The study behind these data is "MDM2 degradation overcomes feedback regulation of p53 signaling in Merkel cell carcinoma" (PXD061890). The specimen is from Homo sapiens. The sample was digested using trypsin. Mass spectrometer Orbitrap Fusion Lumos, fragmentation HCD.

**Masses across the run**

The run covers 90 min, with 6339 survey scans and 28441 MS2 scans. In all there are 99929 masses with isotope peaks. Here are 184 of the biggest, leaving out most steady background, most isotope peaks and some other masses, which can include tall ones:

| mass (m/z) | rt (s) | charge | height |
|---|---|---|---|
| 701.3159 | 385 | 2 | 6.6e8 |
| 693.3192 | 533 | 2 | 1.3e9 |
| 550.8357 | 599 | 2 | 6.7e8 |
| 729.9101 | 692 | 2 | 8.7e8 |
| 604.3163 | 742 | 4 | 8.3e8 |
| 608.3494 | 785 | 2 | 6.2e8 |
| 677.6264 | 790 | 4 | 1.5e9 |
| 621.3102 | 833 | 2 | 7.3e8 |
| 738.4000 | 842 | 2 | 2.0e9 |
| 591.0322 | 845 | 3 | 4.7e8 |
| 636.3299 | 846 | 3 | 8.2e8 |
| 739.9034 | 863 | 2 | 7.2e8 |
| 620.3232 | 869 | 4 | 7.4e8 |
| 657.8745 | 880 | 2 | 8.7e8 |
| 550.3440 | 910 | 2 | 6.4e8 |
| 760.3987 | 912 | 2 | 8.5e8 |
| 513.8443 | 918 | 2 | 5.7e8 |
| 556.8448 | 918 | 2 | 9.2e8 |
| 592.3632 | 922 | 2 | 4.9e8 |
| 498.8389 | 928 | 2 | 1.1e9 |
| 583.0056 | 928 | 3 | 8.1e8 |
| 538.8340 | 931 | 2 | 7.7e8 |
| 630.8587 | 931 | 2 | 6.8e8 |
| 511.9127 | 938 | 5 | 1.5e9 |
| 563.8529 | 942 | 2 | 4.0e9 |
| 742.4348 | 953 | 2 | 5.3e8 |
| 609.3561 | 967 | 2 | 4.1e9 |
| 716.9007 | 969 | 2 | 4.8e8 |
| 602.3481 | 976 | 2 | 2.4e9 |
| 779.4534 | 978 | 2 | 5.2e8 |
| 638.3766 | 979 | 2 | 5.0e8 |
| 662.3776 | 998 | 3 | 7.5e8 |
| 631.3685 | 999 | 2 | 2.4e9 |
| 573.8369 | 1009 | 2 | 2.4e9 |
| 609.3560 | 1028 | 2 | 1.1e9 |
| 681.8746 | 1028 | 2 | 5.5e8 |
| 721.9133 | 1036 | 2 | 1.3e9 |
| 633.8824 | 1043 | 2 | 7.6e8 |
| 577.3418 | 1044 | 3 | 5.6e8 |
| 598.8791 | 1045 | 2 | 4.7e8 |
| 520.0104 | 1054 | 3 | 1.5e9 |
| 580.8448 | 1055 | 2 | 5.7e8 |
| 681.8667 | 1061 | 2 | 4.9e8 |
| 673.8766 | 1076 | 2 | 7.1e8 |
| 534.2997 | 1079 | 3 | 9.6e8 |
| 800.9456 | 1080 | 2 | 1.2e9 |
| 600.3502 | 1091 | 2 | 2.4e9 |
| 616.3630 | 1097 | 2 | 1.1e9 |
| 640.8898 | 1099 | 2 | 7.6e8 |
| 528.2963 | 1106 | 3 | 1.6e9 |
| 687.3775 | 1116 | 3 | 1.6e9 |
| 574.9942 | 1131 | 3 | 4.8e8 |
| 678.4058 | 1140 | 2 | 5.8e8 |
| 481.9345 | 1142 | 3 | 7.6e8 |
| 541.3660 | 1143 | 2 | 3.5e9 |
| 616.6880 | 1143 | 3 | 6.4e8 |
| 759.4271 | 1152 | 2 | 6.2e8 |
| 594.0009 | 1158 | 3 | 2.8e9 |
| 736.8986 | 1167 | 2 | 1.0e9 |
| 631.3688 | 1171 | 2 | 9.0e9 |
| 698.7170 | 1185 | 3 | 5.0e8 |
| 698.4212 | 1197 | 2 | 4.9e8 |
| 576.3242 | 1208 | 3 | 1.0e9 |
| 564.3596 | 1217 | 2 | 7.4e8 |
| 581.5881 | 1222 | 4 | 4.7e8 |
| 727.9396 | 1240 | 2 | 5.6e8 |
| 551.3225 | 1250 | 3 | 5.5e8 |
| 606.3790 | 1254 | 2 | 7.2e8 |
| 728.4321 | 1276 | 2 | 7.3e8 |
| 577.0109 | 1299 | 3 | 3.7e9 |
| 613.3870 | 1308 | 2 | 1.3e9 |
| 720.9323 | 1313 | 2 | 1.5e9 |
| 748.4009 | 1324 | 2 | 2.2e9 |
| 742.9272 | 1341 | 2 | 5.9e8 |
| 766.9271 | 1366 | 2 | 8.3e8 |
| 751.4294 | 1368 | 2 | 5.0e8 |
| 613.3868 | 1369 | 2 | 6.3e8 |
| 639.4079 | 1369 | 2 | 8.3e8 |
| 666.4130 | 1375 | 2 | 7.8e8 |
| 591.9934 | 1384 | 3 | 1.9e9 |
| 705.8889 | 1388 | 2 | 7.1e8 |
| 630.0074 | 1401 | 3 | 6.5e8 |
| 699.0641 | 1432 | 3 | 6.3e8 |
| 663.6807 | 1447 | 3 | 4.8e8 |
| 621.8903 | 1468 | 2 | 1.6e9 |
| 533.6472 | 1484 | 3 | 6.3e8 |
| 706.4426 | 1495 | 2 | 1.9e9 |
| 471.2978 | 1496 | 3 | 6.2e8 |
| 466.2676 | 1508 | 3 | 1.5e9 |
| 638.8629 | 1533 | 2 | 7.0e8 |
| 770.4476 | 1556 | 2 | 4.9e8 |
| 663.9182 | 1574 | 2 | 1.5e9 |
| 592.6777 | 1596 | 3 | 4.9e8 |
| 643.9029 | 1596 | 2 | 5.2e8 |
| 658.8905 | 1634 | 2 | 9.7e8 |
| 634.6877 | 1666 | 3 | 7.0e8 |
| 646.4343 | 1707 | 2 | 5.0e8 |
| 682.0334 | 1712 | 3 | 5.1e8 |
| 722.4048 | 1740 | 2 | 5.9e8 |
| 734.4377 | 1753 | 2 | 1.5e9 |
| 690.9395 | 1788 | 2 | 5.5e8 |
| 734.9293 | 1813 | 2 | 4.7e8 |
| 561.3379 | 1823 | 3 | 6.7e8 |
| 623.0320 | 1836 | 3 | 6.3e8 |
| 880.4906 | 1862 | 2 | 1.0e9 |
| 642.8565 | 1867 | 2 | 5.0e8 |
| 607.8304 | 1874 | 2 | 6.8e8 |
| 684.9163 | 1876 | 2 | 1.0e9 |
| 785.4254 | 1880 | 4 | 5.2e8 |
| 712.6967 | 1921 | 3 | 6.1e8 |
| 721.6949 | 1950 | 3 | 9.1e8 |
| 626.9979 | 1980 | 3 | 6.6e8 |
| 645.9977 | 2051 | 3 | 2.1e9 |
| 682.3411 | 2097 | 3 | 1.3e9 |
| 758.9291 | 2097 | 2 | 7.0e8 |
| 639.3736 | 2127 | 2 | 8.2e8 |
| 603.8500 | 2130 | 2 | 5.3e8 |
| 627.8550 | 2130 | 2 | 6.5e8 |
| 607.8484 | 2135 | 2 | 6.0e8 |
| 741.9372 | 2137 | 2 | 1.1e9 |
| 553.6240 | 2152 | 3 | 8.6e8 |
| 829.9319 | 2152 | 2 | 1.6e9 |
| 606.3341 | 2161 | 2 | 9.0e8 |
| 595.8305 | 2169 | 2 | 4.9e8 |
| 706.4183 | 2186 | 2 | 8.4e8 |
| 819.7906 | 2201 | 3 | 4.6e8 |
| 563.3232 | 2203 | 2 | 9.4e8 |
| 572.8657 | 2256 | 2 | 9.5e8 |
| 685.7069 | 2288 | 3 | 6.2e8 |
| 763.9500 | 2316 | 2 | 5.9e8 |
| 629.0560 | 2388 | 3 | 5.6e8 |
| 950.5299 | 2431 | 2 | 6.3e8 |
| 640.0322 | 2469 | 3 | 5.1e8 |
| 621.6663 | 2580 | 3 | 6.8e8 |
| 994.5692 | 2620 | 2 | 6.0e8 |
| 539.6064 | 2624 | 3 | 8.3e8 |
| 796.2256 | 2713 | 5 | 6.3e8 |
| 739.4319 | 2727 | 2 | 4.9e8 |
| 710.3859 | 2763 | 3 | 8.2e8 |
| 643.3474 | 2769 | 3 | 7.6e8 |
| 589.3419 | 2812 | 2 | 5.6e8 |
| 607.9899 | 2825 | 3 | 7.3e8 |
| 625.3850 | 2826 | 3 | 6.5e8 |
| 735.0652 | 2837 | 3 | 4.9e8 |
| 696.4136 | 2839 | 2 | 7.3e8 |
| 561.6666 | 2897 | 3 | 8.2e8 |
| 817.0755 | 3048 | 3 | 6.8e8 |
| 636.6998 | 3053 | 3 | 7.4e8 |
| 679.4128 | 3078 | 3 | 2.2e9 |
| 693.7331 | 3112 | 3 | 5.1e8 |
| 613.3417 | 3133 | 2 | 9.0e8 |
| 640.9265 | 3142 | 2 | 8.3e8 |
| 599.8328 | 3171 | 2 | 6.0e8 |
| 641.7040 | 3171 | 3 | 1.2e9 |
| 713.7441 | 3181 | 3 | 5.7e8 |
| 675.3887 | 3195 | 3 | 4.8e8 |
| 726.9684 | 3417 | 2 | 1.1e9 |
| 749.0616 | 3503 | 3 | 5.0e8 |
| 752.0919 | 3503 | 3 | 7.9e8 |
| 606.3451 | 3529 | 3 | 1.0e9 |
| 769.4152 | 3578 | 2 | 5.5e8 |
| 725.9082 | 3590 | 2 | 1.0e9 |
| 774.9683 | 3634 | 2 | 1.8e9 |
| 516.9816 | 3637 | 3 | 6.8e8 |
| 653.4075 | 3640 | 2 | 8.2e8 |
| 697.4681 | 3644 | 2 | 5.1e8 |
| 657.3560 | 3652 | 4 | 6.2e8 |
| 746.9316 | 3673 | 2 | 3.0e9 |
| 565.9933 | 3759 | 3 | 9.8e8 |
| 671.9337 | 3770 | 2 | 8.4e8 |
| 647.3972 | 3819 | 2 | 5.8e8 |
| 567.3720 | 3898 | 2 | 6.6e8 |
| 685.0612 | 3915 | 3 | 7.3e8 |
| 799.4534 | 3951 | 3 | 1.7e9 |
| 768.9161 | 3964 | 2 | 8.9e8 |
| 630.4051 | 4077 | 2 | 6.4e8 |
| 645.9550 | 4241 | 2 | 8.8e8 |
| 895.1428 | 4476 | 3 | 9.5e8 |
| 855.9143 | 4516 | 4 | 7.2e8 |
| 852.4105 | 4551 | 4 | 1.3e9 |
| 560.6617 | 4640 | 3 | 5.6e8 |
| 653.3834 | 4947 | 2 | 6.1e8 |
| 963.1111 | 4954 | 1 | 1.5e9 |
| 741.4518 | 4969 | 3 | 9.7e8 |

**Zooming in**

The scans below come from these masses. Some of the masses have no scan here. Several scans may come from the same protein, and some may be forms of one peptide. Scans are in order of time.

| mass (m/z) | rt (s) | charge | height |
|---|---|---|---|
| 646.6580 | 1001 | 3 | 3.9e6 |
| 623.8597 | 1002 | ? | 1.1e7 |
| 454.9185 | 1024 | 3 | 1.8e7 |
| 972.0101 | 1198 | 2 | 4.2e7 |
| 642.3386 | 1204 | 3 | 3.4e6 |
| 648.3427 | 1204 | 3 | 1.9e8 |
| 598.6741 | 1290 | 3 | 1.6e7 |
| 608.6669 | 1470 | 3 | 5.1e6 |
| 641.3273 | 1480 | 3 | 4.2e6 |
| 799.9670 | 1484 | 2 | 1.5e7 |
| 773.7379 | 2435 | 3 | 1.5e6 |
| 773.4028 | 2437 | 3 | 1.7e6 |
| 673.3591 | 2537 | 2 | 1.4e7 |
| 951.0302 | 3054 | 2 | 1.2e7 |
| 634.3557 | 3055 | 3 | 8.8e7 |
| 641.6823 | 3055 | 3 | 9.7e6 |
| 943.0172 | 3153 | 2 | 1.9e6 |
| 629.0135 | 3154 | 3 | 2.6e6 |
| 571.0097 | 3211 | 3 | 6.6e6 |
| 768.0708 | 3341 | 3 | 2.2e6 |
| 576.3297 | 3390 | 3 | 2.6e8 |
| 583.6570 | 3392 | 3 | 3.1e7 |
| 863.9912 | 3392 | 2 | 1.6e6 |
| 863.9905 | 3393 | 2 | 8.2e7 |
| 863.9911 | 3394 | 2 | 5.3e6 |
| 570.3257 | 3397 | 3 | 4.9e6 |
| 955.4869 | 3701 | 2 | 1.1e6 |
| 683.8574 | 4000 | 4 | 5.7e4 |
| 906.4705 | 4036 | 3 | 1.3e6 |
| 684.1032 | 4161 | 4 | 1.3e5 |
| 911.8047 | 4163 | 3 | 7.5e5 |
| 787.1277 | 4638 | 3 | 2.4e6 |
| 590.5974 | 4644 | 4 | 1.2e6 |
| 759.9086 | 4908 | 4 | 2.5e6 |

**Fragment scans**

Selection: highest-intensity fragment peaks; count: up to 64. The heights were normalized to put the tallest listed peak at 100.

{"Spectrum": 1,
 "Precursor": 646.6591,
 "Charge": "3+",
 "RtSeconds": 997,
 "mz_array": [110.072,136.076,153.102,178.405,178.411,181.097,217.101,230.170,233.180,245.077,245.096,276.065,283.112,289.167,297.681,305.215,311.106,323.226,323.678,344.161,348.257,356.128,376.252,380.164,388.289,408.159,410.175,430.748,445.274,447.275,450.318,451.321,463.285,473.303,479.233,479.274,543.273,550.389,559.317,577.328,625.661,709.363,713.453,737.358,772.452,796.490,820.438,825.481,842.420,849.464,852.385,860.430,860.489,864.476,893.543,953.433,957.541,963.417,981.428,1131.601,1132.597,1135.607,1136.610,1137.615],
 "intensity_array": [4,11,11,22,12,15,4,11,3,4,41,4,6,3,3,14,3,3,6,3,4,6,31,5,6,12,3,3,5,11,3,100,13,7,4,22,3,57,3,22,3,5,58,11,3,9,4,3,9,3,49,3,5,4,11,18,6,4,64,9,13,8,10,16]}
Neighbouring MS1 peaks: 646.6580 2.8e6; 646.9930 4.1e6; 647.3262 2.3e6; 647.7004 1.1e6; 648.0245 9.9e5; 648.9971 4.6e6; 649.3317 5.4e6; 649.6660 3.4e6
Best candidate: [TMTpro]-ASNC[Carbamidomethyl]DEPM[Oxidation]YVK[TMTpro] 99%
Peak assignments: imm. Y (136.076), internal PM[Oxidation]-CO (217.101), internal DE (245.077), internal PM[Oxidation] (245.096), internal C[Carbamidomethyl]D (276.065), internal M[Oxidation]Y-CO (283.112), tag ion (305.215), internal M[Oxidation]Y (311.106), a1 (348.257), b1 (376.252), internal PM[Oxidation]Y (408.159), internal M[Oxidation]YV (410.175), y4^2 (430.748), b2-H2O (445.274), y5-CH4SO^2 (447.275), y1 (451.321), b2 (463.285), y5^2 (479.274), y2 (550.389), b3-H2O (559.317), b3 (577.328), a4 (709.363), y3 (713.453), b4 (737.358), y4-CH4SO (796.490), b5 (852.385), y4 (860.489), y5-CH4SO (893.543), a6 (953.433), y5 (957.541), b6-H2O (963.417), b6 (981.428), y7-CH4SO (1137.615)

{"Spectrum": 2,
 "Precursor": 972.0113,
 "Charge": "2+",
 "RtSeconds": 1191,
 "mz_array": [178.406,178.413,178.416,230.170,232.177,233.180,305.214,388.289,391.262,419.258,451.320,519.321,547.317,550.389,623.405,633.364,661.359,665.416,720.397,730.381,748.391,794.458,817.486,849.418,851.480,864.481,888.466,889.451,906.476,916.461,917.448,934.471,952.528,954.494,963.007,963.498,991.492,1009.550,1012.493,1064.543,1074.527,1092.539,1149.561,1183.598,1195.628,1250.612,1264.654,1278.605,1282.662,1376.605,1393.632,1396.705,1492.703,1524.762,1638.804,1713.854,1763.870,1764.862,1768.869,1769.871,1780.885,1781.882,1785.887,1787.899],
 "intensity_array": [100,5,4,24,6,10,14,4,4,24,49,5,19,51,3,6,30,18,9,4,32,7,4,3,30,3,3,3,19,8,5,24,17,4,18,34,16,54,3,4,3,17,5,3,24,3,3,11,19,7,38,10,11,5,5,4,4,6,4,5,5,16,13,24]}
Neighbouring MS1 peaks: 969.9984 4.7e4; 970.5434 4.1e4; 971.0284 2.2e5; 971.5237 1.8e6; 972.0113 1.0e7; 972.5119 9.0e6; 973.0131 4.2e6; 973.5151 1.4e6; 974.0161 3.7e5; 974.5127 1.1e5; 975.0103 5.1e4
Best candidate: [TMTpro]-NQNSWGTGEDVK[TMTpro] 99%
Peak assignments: tag ion (305.214), a1 (391.262), b1 (419.258), y1 (451.320), a2 (519.321), b2 (547.317), y2 (550.389), a3 (633.364), b3 (661.359), y3 (665.416), a4 (720.397), b4-H2O (730.381), b4 (748.391), y4 (794.458), y5 (851.480), a5 (906.476), b5-H2O (916.461), b5-NH3 (917.448), b5 (934.471), y6 (952.528), p-H2O^2 (963.007), p-NH3^2 (963.498), b6 (991.492), y7 (1009.550), a7 (1064.543), b7-H2O (1074.527), b7 (1092.539), b8 (1149.561), y8 (1195.628), a9 (1250.612), y9-H2O (1264.654), b9 (1278.605), y9 (1282.662), b10-NH3 (1376.605), b10 (1393.632), y10 (1396.705), b11 (1492.703), y11 (1524.762)

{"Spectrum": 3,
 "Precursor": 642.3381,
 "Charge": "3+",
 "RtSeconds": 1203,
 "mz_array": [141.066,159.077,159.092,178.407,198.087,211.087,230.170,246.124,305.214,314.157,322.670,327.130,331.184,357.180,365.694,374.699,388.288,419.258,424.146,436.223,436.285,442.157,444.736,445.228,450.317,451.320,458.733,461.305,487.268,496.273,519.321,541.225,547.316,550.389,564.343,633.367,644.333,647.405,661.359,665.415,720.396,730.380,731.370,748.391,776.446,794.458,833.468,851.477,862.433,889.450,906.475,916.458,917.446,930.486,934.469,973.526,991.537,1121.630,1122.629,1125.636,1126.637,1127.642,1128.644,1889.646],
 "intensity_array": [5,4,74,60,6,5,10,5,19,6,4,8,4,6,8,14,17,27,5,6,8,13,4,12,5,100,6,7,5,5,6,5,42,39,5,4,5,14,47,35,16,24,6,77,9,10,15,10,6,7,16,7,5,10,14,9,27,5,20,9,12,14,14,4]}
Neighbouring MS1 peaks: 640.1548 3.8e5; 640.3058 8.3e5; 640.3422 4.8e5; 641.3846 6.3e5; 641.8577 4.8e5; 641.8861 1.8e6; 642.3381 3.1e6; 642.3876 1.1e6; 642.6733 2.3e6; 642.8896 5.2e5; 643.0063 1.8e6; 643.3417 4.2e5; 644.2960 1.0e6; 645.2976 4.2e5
Best candidate: none found

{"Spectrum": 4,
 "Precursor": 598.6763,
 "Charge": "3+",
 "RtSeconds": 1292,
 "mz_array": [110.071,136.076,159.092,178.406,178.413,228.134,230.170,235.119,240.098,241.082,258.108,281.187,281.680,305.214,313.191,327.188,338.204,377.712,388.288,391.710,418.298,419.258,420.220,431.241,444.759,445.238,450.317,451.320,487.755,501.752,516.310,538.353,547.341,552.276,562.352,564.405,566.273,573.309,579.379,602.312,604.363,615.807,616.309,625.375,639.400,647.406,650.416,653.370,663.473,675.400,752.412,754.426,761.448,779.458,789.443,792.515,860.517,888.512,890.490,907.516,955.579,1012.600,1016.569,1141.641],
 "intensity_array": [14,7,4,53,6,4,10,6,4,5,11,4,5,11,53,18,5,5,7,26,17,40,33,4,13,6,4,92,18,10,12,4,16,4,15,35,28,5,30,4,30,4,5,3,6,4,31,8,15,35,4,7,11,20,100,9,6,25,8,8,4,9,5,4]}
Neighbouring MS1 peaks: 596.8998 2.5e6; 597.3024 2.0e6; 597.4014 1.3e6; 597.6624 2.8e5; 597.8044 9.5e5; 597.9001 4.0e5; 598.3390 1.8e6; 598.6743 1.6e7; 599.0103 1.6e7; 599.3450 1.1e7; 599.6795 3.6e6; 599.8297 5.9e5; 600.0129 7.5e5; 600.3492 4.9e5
Best candidate: [TMTpro]-NPHEGYEVLK[TMTpro] 99%
Peak assignments: imm. H (110.071), imm. Y (136.076), tag ion (305.214), b3^2 (327.188), b4^2 (391.710), b1 (419.258), b5^2 (420.220), y1 (451.320), b6^2 (501.752), b2 (516.310), y2 (564.405), b7^2 (566.273), b8^2 (615.807), b8^2 iso1 (616.309), a3 (625.375), b3 (653.370), y3 (663.473), y4 (792.515), y5 (955.579), y6 (1012.600), y7 (1141.641)

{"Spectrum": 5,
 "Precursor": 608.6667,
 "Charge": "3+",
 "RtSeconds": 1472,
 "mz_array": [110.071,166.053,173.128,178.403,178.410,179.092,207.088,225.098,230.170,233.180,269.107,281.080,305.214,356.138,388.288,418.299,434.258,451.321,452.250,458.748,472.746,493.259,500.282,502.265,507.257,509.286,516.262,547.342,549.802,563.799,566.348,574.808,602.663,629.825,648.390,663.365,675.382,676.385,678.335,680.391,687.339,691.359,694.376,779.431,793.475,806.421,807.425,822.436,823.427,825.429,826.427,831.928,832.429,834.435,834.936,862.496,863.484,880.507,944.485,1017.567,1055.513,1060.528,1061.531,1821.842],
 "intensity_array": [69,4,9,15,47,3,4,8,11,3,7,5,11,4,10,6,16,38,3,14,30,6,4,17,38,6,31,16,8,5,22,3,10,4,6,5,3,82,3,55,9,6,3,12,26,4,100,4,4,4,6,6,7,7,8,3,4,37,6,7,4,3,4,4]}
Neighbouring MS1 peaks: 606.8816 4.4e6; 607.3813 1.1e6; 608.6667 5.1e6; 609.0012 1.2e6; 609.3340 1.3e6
Best candidate: [TMTpro]-EIEMHSINDK[TMTpro] 99%
Peak assignments: imm. H (110.071), internal HS-H2O (207.088), internal HS (225.098), internal MH (269.107), tag ion (305.214), internal MHS (356.138), b1 (434.258), y1 (451.321), b5^2 (472.746), y6-H2O^2 (500.282), b6-H2O^2 (507.257), y6^2 (509.286), b6^2 (516.262), b2 (547.342), b7-H2O^2 (563.799), y2 (566.348), y7^2 (574.808), p-H2O^3 (602.663), b8^2 (629.825), a3 (648.390), y3-NH3 (663.365), b3 (676.385), b9-H2O^2 (678.335), y3 (680.391), b9^2 (687.339), a4 (779.431), y4 (793.475), b4 (807.425), y5-H2O (862.496), y5-NH3 (863.484), y5 (880.507), b5 (944.485), y6 (1017.567)

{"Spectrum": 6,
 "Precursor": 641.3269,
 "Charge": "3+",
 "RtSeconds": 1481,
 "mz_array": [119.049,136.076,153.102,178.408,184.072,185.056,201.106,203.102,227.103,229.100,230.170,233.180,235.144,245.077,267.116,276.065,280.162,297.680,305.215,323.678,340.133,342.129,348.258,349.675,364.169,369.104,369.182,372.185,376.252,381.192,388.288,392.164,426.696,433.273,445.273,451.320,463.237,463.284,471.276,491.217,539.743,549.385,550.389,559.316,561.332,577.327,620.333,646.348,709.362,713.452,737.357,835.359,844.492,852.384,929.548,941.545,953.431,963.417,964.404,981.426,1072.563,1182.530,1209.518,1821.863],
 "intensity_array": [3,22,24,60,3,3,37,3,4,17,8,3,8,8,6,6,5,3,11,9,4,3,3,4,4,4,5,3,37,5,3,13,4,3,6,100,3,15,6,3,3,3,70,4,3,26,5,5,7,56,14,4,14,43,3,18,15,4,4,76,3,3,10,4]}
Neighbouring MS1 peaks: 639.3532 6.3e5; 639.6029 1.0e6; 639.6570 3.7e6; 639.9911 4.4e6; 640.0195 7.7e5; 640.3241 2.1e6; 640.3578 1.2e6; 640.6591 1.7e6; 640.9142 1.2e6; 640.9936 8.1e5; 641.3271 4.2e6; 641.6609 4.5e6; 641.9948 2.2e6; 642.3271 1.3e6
Against scan 1, this peptide measures about 16.00 Da lighter. Recurring here: scan 1's b2, b3, b4, b5, b6, y1, y2 and y3. Shifted by that mass, divided by the ion's charge: scan 1's y4 to 844.492, y5 to 941.545, y5^2 to 471.276.
Best candidate: [TMTpro]-ASNC[Carbamidomethyl]DEPMYVK[TMTpro] 99%
Peak assignments: imm. Y (136.076), internal PM-CO (201.106), internal EP (227.103), internal PM (229.100), internal DE (245.077), internal C[Carbamidomethyl]D (276.065), tag ion (305.215), internal DEP (342.129), a1 (348.258), b1 (376.252), internal PMY (392.164), b2-H2O (445.273), y1 (451.320), b2 (463.284), y5^2 (471.276), y2 (550.389), b3-H2O (559.316), b3 (577.327), a4 (709.362), y3 (713.452), b4 (737.357), b5-NH3 (835.359), y4 (844.492), b5 (852.384), y5 (941.545), a6 (953.431), b6-H2O (963.417), b6-NH3 (964.404), b6 (981.426), b8 (1209.518)

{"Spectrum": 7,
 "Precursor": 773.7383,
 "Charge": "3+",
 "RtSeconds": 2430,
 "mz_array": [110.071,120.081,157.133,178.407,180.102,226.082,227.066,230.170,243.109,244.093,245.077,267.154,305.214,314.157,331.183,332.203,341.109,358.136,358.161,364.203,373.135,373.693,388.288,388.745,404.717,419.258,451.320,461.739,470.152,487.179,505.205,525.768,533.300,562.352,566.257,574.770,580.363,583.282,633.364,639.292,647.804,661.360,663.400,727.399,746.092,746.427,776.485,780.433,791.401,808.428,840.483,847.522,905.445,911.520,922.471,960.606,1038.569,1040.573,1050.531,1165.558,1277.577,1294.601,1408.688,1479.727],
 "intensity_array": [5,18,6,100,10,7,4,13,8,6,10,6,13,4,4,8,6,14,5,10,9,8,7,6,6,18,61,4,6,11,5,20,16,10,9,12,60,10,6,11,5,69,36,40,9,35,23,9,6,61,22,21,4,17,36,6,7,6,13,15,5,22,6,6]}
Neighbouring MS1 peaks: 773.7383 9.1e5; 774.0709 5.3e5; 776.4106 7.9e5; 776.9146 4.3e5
Best candidate: [TMTpro]-NNQFNQDELALM[Oxidation]EK[TMTpro] selected as M+1 99%
Peak assignments: imm. F (120.081), internal DE-H2O (227.066), internal NQ (243.109), internal QD (244.093), internal DE (245.077), tag ion (305.214), y3-CH4SO^2 (332.203), internal NQD (358.136), internal DEL (358.161), y3^2 (364.203), internal QDE (373.135), b1 (419.258), y1 (451.320), internal NQDE (487.179), internal FNQD (505.205), b2 (533.300), y2-H2O (562.352), y2 (580.363), a3 (633.364), b3 (661.360), y3-CH4SO (663.400), y3 (727.399), y4-CH4SO (776.485), a4 (780.433), b4-NH3 (791.401), b4 (808.428), y4 (840.483), y5-CH4SO (847.522), b5-NH3 (905.445), y5 (911.520), b5 (922.471), y6-CH4SO (960.606), b6 (1050.531), b7 (1165.558), b8-NH3 (1277.577), b8 (1294.601)

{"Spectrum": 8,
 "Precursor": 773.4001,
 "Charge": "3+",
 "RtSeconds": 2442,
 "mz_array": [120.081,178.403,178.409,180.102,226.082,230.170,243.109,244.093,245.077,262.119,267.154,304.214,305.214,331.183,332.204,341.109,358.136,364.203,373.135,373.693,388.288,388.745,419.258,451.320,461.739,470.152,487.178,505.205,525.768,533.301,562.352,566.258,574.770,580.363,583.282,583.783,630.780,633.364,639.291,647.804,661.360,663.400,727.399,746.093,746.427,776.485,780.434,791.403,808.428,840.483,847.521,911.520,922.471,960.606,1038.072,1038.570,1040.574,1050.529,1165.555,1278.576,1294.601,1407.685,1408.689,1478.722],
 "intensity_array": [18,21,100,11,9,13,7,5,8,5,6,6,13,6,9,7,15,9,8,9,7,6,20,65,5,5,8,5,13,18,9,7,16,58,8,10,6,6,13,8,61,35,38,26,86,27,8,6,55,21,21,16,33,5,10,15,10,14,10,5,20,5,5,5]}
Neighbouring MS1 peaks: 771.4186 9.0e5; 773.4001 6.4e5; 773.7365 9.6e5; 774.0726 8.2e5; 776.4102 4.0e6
Best candidate: [TMTpro]-NNQFNQDELALM[Oxidation]EK[TMTpro] 99%
Peak assignments: imm. F (120.081), internal NQ (243.109), internal QD (244.093), internal DE (245.077), internal FN (262.119), tag ion (305.214), y3-CH4SO^2 (332.204), internal NQD (358.136), y3^2 (364.203), internal QDE (373.135), b1 (419.258), y1 (451.320), internal NQDE (487.178), internal FNQD (505.205), b2 (533.301), y2-H2O (562.352), y2 (580.363), a3 (633.364), b3 (661.360), y3-CH4SO (663.400), y3 (727.399), y4-CH4SO (776.485), a4 (780.434), b4-NH3 (791.403), b4 (808.428), y4 (840.483), y5-CH4SO (847.521), y5 (911.520), b5 (922.471), y6-CH4SO (960.606), b6 (1050.529), b7 (1165.555), b8 (1294.601), b9 (1407.685), b9 iso1 (1408.689), b10 (1478.722)

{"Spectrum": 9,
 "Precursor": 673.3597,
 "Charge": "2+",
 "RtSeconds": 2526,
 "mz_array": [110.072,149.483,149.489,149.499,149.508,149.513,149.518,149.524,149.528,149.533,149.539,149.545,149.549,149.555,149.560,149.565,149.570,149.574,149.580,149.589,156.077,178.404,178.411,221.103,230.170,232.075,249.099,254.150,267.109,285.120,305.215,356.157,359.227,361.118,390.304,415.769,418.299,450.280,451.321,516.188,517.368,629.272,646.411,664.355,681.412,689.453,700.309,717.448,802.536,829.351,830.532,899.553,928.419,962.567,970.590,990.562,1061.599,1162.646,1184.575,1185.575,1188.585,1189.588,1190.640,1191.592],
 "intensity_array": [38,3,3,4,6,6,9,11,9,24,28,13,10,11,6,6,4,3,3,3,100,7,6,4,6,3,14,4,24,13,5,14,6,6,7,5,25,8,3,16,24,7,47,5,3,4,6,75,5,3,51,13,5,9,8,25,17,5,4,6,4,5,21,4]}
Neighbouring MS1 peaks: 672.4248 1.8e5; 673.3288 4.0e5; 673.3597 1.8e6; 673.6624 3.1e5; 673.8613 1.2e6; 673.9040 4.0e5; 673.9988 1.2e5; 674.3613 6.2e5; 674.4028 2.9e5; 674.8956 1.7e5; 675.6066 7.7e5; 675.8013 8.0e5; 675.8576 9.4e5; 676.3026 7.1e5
Best candidate: [TMTpro]-LVEALC[Carbamidomethyl]AEH 99%
Peak assignments: imm. H (110.072), y1 (156.077), internal C[Carbamidomethyl]A (232.075), y2-H2O (267.109), y2 (285.120), tag ion (305.215), y3 (356.157), internal C[Carbamidomethyl]AE (361.118), a1 (390.304), b1 (418.299), y4 (516.188), b2 (517.368), y5 (629.272), b3 (646.411), p-H2O^2 (664.355), a4 (689.453), y6 (700.309), b4 (717.448), a5 (802.536), y7 (829.351), b5 (830.532), y8 (928.419), a6 (962.567), b6 (990.562), b7 (1061.599), a8 (1162.646), b8 (1190.640)

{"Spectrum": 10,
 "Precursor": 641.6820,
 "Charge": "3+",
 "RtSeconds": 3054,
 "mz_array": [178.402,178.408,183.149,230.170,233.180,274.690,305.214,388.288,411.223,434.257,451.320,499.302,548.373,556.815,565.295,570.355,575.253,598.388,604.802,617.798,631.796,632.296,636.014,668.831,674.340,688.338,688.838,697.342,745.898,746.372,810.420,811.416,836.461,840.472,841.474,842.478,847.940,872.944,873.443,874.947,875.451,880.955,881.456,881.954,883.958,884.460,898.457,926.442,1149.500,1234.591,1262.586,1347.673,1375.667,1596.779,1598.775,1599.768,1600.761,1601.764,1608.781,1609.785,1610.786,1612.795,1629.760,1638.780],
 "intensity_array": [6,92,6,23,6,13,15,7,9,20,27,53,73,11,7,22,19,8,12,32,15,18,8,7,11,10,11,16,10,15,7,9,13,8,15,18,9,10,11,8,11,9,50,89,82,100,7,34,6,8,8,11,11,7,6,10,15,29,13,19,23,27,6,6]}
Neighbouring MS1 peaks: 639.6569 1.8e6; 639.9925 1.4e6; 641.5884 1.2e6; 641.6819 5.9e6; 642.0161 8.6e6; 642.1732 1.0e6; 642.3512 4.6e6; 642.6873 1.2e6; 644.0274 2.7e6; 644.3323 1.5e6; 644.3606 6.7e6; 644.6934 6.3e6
Best candidate: unidentified

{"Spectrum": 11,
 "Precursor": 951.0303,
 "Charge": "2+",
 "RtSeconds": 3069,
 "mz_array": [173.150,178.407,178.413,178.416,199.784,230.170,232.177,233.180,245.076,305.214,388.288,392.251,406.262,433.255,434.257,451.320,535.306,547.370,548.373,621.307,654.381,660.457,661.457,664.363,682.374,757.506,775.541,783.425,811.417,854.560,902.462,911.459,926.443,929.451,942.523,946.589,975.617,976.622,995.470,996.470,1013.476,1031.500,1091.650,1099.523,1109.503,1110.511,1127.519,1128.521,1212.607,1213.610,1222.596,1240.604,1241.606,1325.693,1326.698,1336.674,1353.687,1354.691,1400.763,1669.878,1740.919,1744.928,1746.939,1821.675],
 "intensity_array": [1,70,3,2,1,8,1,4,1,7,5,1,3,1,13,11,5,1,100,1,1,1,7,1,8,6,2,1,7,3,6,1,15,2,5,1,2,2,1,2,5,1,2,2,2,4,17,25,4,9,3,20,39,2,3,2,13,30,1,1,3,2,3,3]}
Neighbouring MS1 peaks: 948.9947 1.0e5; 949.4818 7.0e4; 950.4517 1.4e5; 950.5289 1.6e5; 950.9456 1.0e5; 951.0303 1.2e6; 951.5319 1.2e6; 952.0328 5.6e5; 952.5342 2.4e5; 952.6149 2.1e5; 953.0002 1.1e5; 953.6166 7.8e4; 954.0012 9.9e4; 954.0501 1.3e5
Best candidate: [TMTpro]-ETFEDSNLIPK[TMTpro] 99%
Peak assignments: internal ED (245.076), tag ion (305.214), a1 (406.262), b1 (434.257), y1 (451.320), b2 (535.306), y2 (548.373), a3 (654.381), y3 (661.457), b3-H2O (664.363), b3 (682.374), a4 (783.425), b4 (811.417), b5 (926.443), p-NH3^2 (942.523), y6 (975.617), b6-H2O (995.470), b6 (1013.476), a7 (1099.523), b7-H2O (1109.503), b7 (1127.519), a8 (1212.607), b8-H2O (1222.596), b8 (1240.604), a9 (1325.693), b9 (1353.687)

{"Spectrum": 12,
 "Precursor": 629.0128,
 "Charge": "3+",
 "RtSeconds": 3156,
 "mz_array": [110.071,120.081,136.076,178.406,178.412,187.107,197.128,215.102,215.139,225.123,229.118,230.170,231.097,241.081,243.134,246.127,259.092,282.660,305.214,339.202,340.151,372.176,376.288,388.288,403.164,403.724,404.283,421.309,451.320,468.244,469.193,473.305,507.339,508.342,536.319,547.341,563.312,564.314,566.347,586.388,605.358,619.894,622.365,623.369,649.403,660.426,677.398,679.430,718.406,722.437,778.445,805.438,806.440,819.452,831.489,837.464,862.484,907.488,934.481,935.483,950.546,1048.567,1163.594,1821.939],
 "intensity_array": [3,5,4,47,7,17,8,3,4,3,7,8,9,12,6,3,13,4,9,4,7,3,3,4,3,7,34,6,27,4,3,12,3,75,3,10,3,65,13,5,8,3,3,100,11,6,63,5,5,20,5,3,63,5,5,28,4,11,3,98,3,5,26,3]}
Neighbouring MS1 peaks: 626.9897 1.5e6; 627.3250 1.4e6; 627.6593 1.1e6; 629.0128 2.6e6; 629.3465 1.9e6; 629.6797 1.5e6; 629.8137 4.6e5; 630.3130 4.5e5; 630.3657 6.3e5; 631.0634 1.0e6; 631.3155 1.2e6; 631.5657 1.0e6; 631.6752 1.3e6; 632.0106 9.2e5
Best candidate: [TMTpro]-VC[Carbamidomethyl]IEEIDVDGK[TMTpro] 99%
Peak assignments: internal DV-CO (187.107), internal DV (215.102), internal IE-CO (215.139), internal IE-H2O (225.123), internal ID (229.118), internal EE-CO (231.097), internal EE-H2O (241.081), internal IE (243.134), internal EE (259.092), tag ion (305.214), internal IEE (372.176), a1 (376.288), internal C[Carbamidomethyl]IE (403.164), b1 (404.283), y1 (451.320), y2 (508.342), a2 (536.319), b2 (564.314), y3-H2O (605.358), y3 (623.369), a3 (649.403), b3 (677.398), y4 (722.437), a4 (778.445), b4 (806.440), y5-H2O (819.452), y5 (837.464), a5 (907.488), b5 (935.483), y6 (950.546), b6 (1048.567), b7 (1163.594)

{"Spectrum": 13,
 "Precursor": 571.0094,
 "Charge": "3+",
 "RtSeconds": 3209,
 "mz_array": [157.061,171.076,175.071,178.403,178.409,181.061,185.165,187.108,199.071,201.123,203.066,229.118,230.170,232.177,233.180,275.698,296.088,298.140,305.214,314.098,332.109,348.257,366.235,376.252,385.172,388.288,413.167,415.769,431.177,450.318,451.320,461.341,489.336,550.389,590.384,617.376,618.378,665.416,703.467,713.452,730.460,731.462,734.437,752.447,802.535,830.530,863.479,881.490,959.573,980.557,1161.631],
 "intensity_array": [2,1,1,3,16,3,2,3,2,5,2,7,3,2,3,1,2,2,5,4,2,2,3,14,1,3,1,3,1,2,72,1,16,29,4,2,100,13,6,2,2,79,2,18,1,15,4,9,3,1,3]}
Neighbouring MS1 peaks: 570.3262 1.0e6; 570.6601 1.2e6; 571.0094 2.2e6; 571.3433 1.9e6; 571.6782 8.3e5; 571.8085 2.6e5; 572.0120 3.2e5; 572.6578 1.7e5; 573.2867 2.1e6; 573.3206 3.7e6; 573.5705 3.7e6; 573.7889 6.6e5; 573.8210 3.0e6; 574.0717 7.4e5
Best candidate: [TMTpro]-AIEIVESDVK[TMTpro] 99%
Peak assignments: internal SD-CO (175.071), internal VE-CO (201.123), internal SD (203.066), internal VE (229.118), y2^2 (275.698), tag ion (305.214), internal ESD-H2O (314.098), internal ESD (332.109), a1 (348.257), b1 (376.252), internal VESD (431.177), y1 (451.320), a2 (461.341), b2 (489.336), y2 (550.389), a3 (590.384), b3 (618.378), y3 (665.416), a4 (703.467), b4-H2O (713.452), b4 (731.462), y4-H2O (734.437), y4 (752.447), a5 (802.535), b5 (830.530), y5-H2O (863.479), y5 (881.490), b6 (959.573), y6 (980.557), b8 (1161.631)

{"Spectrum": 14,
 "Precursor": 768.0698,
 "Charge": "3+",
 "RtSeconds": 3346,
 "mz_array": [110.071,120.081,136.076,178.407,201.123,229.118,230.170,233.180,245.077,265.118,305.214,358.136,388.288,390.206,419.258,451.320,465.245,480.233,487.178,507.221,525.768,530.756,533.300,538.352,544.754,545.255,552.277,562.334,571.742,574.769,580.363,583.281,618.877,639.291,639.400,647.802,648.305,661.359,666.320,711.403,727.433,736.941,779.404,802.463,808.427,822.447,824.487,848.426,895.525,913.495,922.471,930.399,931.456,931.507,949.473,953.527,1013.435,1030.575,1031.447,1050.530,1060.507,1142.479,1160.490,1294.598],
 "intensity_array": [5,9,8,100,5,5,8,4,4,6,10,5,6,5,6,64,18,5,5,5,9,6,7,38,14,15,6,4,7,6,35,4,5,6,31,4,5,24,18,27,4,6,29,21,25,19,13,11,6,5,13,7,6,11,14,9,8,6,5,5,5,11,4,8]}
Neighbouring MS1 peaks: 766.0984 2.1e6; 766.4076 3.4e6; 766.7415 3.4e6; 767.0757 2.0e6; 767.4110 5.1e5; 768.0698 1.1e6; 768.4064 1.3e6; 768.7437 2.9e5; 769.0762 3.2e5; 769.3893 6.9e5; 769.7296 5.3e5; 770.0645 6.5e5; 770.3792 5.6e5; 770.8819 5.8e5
Compared with scan 8, this peptide measures about 15.99 Da lighter. Shared peaks include that scan's b2, b3, b4, b5, b6, b8, y1 and y2. Moved by the same mass: that scan's y3 to 711.403, y4 to 824.487, y5 to 895.525.
Best candidate: [TMTpro]-NNQFNQDELALMEK[TMTpro] 99%
Peak assignments: imm. F (120.081), tag ion (305.214), internal NQD (358.136), b1 (419.258), y1 (451.320), internal NQDE (487.178), b2 (533.300), y2 (580.363), b3 (661.359), y3 (711.403), b4 (808.427), y4 (824.487), y5 (895.525), b5 (922.471), b6 (1050.530), b8 (1294.598)

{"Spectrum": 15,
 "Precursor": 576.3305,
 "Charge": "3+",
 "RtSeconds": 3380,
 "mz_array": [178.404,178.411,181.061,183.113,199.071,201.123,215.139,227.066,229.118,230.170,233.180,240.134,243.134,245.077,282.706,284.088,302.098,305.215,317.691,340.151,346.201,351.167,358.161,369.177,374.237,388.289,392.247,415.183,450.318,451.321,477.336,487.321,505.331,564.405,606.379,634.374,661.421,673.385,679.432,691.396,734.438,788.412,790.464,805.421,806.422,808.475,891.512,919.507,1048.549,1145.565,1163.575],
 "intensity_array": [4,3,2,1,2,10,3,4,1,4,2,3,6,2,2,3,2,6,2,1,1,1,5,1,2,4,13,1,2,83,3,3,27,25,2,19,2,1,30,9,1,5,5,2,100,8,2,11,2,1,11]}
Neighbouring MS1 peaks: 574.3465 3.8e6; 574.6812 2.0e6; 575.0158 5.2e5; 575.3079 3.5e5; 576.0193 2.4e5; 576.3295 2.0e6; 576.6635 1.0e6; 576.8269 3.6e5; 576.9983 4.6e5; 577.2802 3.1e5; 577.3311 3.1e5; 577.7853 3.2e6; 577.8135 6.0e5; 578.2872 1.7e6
Best candidate: [TMTpro]-SLEGDLEDLK[TMTpro] 99%
Peak assignments: internal DL-CO (201.123), internal LE-CO (215.139), internal ED-H2O (227.066), internal DL (229.118), internal LE (243.134), internal ED (245.077), y2^2 (282.706), internal EGD-H2O (284.088), internal EGD (302.098), tag ion (305.215), internal DLE-H2O (340.151), internal DLE (358.161), b1 (392.247), internal LEGD (415.183), y1 (451.321), a2 (477.336), b2-H2O (487.321), b2 (505.331), y2 (564.405), a3 (606.379), b3 (634.374), y3-H2O (661.421), b4-H2O (673.385), y3 (679.432), b4 (691.396), b5-H2O (788.412), y4-H2O (790.464), b5 (806.422), y4 (808.475), a6 (891.512), b6 (919.507), b7 (1048.549), b8-H2O (1145.565), b8 (1163.575)

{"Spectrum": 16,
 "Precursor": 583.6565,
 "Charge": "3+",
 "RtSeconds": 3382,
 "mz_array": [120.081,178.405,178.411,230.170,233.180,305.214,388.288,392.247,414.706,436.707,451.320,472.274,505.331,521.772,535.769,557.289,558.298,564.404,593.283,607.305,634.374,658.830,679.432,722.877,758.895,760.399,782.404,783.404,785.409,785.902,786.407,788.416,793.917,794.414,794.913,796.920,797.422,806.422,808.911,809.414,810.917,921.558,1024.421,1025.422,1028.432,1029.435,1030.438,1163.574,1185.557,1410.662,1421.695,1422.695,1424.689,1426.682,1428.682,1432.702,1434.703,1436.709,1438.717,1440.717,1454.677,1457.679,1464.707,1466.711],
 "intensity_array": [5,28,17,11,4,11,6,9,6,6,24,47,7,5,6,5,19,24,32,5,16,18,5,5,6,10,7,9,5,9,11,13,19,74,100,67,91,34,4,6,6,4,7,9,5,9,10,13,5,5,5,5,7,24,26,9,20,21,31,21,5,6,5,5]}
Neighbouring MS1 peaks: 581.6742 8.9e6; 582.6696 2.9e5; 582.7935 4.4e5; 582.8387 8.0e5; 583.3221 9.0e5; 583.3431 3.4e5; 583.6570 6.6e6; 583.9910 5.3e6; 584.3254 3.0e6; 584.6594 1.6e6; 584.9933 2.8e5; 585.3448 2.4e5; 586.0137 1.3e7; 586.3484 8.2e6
Compared with scan 15, this peptide measures about 21.98 Da heavier. Recurring here: that scan's b1, b2, b3, b5, y1 and y2. Moved by the same mass: that scan's b8 to 1185.557.
Best candidate: [TMTpro]-SLEGDLEDLK[TMTpro], carrying a sodium ion in place of a proton (+21.982 Da) at an undetermined site 90%
Peak assignments: tag ion (305.214), b1 (392.247), y1 (451.320), y5^2 (472.274), b2 (505.331), y7^2 (558.298), y2 (564.404), b3 (634.374), b5-H2O (788.416), b5 (806.422), b8 (1185.557)

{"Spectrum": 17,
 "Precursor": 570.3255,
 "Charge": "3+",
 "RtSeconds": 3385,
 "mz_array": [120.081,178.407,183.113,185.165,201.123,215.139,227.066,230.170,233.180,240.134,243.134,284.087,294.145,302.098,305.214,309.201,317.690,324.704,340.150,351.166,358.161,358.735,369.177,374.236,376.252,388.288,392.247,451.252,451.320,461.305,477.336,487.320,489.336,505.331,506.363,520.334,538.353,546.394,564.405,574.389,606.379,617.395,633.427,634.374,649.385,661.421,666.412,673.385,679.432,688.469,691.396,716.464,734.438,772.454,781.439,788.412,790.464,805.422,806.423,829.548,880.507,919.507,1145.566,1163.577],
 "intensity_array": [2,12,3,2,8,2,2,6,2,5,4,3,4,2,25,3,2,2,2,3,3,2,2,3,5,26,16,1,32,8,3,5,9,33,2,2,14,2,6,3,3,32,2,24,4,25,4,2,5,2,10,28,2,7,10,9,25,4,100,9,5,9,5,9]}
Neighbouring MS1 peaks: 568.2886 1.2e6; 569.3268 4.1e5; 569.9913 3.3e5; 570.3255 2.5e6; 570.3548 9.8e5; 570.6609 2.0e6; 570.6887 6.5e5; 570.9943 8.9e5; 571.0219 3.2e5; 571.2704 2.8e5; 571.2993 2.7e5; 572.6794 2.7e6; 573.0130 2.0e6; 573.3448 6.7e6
Best candidate: [TMTpro]-SLEGDLED[Dehydrated]LK[TMTpro] 45%; alternatively [TMTpro]-SLEGDLE[Dehydrated]DLK[TMTpro] 40%
The fragments leave the site open.
Peak assignments for the first candidate: internal LE-CO (215.139), internal ED[Dehydrated] (227.066), internal LE (243.134), internal EGD-H2O (284.087), internal EGD (302.098), tag ion (305.214), internal LED[Dehydrated] (340.150), internal DLE (358.161), b1 (392.247), y1 (451.320), a2 (477.336), b2-H2O (487.320), b2 (505.331), y2-H2O (546.394), y2 (564.405), a3 (606.379), b3 (634.374), y3 (661.421), b4-H2O (673.385), b4 (691.396), y4-H2O (772.454), b5-H2O (788.412), y4 (790.464), b5 (806.423), b6 (919.507), b8 (1145.566)

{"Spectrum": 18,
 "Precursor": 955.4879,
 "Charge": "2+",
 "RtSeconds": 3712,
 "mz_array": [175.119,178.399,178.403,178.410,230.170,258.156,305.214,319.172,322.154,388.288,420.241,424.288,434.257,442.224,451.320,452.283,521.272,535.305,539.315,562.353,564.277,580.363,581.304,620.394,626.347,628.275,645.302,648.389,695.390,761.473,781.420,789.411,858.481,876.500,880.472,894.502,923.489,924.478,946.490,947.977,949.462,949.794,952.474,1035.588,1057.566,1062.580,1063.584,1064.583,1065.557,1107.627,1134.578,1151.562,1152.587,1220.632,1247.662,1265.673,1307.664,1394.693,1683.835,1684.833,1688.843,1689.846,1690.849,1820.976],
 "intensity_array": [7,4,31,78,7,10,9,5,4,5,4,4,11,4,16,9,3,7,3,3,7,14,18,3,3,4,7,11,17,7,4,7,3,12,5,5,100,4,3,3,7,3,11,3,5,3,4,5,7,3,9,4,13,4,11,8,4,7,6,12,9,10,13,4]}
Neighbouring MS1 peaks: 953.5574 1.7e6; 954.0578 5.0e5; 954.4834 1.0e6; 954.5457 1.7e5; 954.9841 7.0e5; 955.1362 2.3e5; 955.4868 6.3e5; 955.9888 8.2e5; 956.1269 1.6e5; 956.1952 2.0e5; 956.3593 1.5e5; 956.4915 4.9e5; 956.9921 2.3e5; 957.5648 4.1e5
Best candidate: [TMTpro]-FSSYYLSLPPEM[Oxidation]R 99%
Peak assignments: y1 (175.119), y2-CH4SO (258.156), tag ion (305.214), y2 (322.154), a1 (424.288), b1 (452.283), b2 (539.315), y5-CH4SO (581.304), b3 (626.347), y5-NH3 (628.275), y5 (645.302), y7-CH4SO (781.420), b4 (789.411), y8-CH4SO (894.502), p-CH4SO^2 (923.489), a5 (924.478), p-H2O^2 (946.490), b5 (952.474), y9-CH4SO (1057.566), b6 (1065.557), b7-H2O (1134.578), b7 (1152.587), y10-CH4SO (1220.632), b8-H2O (1247.662), b8 (1265.673), y11-CH4SO (1307.664), y12-CH4SO (1394.693)

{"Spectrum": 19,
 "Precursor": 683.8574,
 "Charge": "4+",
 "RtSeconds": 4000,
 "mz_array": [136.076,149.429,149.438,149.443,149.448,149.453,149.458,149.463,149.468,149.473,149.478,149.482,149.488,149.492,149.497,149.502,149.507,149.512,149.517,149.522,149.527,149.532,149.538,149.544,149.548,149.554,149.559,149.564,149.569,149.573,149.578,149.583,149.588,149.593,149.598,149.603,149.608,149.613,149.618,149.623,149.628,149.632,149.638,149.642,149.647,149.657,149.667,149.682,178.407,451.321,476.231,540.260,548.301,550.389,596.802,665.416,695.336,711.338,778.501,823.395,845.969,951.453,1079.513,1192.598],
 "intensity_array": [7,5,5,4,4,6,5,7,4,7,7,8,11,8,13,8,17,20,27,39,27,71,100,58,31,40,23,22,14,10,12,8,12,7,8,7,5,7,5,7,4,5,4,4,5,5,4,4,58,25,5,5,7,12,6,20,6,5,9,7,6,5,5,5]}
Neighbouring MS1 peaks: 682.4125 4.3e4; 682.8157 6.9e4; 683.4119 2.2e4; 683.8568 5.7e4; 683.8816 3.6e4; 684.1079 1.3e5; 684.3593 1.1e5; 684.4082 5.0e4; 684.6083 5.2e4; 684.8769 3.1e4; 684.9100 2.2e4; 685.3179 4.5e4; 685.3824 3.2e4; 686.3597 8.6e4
Best candidate: [TMTpro]-DQM[Oxidation]QQQLNDYEQLLDVK[TMTpro] 90%
Peak assignments: imm. Y (136.076), y1 (451.321), b2 (548.301), y2 (550.389), y3 (665.416), b3 (695.336), y4 (778.501), b4 (823.395), b5 (951.453), b6 (1079.513), b7 (1192.598)

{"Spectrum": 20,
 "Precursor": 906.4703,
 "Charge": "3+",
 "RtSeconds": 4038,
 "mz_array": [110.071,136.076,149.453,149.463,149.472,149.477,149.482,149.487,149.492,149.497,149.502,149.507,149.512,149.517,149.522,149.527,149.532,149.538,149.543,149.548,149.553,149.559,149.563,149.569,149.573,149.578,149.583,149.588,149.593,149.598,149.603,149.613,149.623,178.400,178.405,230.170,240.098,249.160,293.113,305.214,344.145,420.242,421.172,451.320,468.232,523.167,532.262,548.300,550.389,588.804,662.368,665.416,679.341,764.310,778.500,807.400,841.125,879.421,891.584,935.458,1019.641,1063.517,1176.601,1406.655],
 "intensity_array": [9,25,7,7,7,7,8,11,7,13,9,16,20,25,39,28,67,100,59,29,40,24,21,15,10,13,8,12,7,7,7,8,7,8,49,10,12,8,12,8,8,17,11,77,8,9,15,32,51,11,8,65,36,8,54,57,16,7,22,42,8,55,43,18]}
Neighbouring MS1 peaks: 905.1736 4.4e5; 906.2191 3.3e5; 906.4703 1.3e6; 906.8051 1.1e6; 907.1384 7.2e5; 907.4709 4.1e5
Compared with scan 19, the neutral mass is about 15.01 Da lighter. The peaks in common include scan 19's b2, y1, y2, y3 and y4.
Best candidate: [TMTpro]-DQMQQQLN[Deamidated]DYEQLLDVK[TMTpro] 95%
Peak assignments: imm. Y (136.076), internal YE (293.113), tag ion (305.214), internal LN[Deamidated]D (344.145), b1 (420.242), internal YEQ (421.172), y1 (451.320), internal N[Deamidated]DYE (523.167), b2 (548.300), y2 (550.389), y3 (665.416), b3 (679.341), y4 (778.500), b4 (807.400), y5 (891.584), b5 (935.458), y6 (1019.641), b6 (1063.517), b7 (1176.601), b9 (1406.655)

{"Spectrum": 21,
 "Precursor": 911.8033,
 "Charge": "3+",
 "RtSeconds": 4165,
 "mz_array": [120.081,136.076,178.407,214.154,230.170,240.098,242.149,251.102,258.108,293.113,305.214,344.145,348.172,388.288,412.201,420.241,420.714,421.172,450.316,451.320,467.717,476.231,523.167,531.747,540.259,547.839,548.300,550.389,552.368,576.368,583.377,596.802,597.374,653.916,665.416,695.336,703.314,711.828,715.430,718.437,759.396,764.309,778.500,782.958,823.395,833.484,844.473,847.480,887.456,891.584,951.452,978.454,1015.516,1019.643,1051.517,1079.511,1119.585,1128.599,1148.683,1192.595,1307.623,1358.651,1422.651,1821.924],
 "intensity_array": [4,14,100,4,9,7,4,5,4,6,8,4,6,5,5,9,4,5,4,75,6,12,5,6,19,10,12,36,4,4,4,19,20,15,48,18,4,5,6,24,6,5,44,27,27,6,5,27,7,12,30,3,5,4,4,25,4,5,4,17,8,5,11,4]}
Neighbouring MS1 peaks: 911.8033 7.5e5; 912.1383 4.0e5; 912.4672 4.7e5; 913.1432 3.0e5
Relative to scan 19, the neutral mass is about 0.99 Da heavier. Recurring here: that scan's b4, b5, b6, b7, y1, y2, y3 and y4.
Best candidate: [TMTpro]-DQM[Oxidation]QQQLN[Deamidated]DYEQLLDVK[TMTpro] 99%
Peak assignments: imm. Y (136.076), internal QL-CO (214.154), internal EQ-H2O (240.098), internal QL (242.149), internal EQ (258.108), internal YE (293.113), tag ion (305.214), internal LN[Deamidated]D (344.145), b1 (420.241), internal YEQ (421.172), y1 (451.320), internal N[Deamidated]DYE (523.167), b2 (548.300), y2 (550.389), y3 (665.416), b3 (695.336), b4-CH4SO (759.396), y4 (778.500), b4 (823.395), b5-CH4SO (887.456), y5 (891.584), b5 (951.452), b6-CH4SO (1015.516), y6 (1019.643), a6 (1051.517), b6 (1079.511), b7-CH4SO (1128.599), y7 (1148.683), b7 (1192.595), b8 (1307.623), b9-CH4SO (1358.651), b9 (1422.651)

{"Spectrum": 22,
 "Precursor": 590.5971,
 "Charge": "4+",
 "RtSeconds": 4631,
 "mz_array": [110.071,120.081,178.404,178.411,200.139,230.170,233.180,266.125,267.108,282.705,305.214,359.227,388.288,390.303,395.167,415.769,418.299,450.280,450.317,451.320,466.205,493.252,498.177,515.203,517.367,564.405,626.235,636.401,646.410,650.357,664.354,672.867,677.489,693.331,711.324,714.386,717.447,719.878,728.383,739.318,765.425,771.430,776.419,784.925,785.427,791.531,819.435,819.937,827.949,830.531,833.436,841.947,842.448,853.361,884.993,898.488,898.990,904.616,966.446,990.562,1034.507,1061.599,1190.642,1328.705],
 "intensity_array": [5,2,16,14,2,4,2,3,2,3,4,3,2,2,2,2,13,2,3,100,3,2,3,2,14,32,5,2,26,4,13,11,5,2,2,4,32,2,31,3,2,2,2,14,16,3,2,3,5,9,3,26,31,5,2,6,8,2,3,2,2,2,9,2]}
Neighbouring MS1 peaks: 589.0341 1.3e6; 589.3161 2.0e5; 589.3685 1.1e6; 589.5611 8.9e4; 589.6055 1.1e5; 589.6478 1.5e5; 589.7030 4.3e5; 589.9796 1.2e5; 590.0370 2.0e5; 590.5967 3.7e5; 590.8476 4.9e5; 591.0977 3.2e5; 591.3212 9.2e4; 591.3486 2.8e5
Compared with scan 9, this peptide measures about 1013.65 Da heavier. Recurring here: that scan's b1, b2, b3, b4, b5, b6, b7 and b8.
Best candidate: [TMTpro]-LVEALC[Carbamidomethyl]AEHQINLIK[TMTpro] 99%
Peak assignments: imm. H (110.071), internal HQ (266.125), internal EH (267.108), y2^2 (282.705), tag ion (305.214), a1 (390.303), internal EHQ (395.167), b1 (418.299), y1 (451.320), internal AEHQ (466.205), internal HQIN (493.252), internal C[Carbamidomethyl]AEH (498.177), b2 (517.367), y2 (564.405), b3 (646.410), b9^2 (664.354), y3 (677.489), b4 (717.447), b10^2 (728.383), y10^2 (765.425), b11-NH3^2 (776.419), b11^2 (784.925), b11^2 iso1 (785.427), y4 (791.531), b5 (830.531), b12-NH3^2 (833.436), b12^2 (841.947), b12^2 iso1 (842.448), b13^2 (898.488), b13^2 iso1 (898.990), y5 (904.616), b6 (990.562), b7 (1061.599), b8 (1190.642)

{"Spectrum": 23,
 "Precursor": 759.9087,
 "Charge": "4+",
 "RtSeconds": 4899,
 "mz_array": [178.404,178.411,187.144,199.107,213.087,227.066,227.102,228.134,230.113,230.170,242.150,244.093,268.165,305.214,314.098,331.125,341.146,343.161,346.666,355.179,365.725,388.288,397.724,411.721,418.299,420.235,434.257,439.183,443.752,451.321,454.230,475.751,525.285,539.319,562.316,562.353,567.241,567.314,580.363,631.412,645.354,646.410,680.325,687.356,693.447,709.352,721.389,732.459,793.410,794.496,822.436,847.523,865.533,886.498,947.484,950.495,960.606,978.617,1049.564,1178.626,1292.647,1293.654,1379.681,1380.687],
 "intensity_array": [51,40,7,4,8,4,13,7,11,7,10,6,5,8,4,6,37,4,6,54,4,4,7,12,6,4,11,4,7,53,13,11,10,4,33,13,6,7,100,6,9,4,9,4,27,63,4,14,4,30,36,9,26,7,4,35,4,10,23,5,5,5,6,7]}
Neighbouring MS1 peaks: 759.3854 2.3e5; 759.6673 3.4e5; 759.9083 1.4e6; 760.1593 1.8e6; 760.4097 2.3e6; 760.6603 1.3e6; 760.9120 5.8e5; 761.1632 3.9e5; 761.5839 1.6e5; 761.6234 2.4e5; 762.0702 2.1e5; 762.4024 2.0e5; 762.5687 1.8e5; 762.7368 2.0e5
Best candidate: [TMTpro]-EQM[Oxidation]IQVQDSPEPDQLLATLEK[TMTpro] 99%
Peak assignments: internal PE-CO (199.107), internal PD (213.087), internal PE (227.102), internal QV (228.134), internal IQ (242.150), internal QD (244.093), tag ion (305.214), internal QDS (331.125), internal PDQ (341.146), internal VQD (343.161), b1 (434.257), internal PEPD (439.183), y1 (451.321), internal PDQL (454.230), b2 (562.316), y2-H2O (562.353), internal PEPDQ (567.241), internal PDQLL (567.314), y2 (580.363), b3-CH4SO (645.354), internal PEPDQL (680.325), y3 (693.447), b3 (709.352), y4 (794.496), b4 (822.436), y5-H2O (847.523), y5 (865.533), b5-CH4SO (886.498), b5 (950.495), y6-H2O (960.606), y6 (978.617), b6 (1049.564), b8 (1292.647), b8 iso1 (1293.654), b9 (1379.681), b9 iso1 (1380.687)

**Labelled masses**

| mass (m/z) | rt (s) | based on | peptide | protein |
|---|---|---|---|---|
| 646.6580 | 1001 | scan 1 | [TMTpro]-ASNC[Carbamidomethyl]DEPM[Oxidation]YVK[TMTpro] | RPS12 |
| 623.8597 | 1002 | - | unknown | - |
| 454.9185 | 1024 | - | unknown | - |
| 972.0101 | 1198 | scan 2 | [TMTpro]-NQNSWGTGEDVK[TMTpro] | LMNB1 |
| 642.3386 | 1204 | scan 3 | unknown | - |
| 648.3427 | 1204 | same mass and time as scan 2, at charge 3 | [TMTpro]-NQNSWGTGEDVK[TMTpro] | LMNB1 |
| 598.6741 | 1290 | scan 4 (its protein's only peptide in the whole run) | [TMTpro]-NPHEGYEVLK[TMTpro] | C1QL1 (rests on one peptide) |
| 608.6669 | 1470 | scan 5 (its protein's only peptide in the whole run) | [TMTpro]-EIEMHSINDK[TMTpro] | KDSR (rests on one peptide) |
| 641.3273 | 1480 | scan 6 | [TMTpro]-ASNC[Carbamidomethyl]DEPMYVK[TMTpro] | RPS12 |
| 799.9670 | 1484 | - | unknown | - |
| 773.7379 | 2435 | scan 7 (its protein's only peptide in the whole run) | [TMTpro]-NNQFNQDELALM[Oxidation]EK[TMTpro] selected as M+1 | TNFAIP8 (rests on one peptide) |
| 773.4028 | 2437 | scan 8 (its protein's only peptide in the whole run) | [TMTpro]-NNQFNQDELALM[Oxidation]EK[TMTpro] | TNFAIP8 (rests on one peptide) |
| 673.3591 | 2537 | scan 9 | [TMTpro]-LVEALC[Carbamidomethyl]AEH | RPS12 |
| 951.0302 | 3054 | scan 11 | [TMTpro]-ETFEDSNLIPK[TMTpro] | ASNS |
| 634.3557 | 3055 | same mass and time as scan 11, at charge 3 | [TMTpro]-ETFEDSNLIPK[TMTpro] | ASNS |
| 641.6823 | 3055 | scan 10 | unknown | - |
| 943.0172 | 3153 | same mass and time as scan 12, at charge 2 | [TMTpro]-VC[Carbamidomethyl]IEEIDVDGK[TMTpro] | LMNB1 |
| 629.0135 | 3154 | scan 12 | [TMTpro]-VC[Carbamidomethyl]IEEIDVDGK[TMTpro] | LMNB1 |
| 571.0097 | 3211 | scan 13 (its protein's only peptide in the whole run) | [TMTpro]-AIEIVESDVK[TMTpro] | CDC6 (rests on one peptide) |
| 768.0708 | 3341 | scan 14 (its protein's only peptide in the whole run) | [TMTpro]-NNQFNQDELALMEK[TMTpro] | TNFAIP8 (rests on one peptide) |
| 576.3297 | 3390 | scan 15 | [TMTpro]-SLEGDLEDLK[TMTpro] | LMNB1 |
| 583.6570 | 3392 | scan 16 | [TMTpro]-SLEGDLEDLK[TMTpro] with a sodium ion in place of a proton (+21.982 Da); the site is not settled | LMNB1 |
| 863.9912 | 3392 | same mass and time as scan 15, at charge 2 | [TMTpro]-SLEGDLEDLK[TMTpro] | LMNB1 |
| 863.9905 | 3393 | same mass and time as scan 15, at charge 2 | [TMTpro]-SLEGDLEDLK[TMTpro] | LMNB1 |
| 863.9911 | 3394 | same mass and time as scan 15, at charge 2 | [TMTpro]-SLEGDLEDLK[TMTpro] | LMNB1 |
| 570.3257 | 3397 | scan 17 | [TMTpro]-SLEGDLED[Dehydrated]LK[TMTpro] (site uncertain) | LMNB1 |
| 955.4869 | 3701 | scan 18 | [TMTpro]-FSSYYLSLPPEM[Oxidation]R | ASNS |
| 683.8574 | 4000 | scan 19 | [TMTpro]-DQM[Oxidation]QQQLNDYEQLLDVK[TMTpro] | LMNB1 |
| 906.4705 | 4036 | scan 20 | [TMTpro]-DQMQQQLN[Deamidated]DYEQLLDVK[TMTpro] | LMNB1 |
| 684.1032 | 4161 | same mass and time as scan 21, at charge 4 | [TMTpro]-DQM[Oxidation]QQQLN[Deamidated]DYEQLLDVK[TMTpro] | LMNB1 |
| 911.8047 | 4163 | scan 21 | [TMTpro]-DQM[Oxidation]QQQLN[Deamidated]DYEQLLDVK[TMTpro] | LMNB1 |
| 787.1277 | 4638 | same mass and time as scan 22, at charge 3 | [TMTpro]-LVEALC[Carbamidomethyl]AEHQINLIK[TMTpro] | RPS12 |
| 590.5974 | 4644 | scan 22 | [TMTpro]-LVEALC[Carbamidomethyl]AEHQINLIK[TMTpro] | RPS12 |
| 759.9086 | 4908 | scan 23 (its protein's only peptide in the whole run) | [TMTpro]-EQM[Oxidation]IQVQDSPEPDQLLATLEK[TMTpro] | PPP6R1 (rests on one peptide) |

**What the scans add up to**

- Scans 1, 6, 9 and 22: 3 peptides of Small ribosomal subunit protein eS12 (RPS12, P25398). These scans cover residues 53-78 of its 132 residues.
- Scans 2, 12, 15, 16, 17, 19, 20 and 21: 4 peptides of Lamin-B1 (LMNB1, P20700). These scans cover residues 158-167, 351-367, 442-452 and 517-528 of its 586 residues.
- Scans 11 and 18: 2 peptides of Asparagine synthetase [glutamine-hydrolyzing] (ASNS, P08243). These scans cover residues 425-437 and 450-460 of its 561 residues.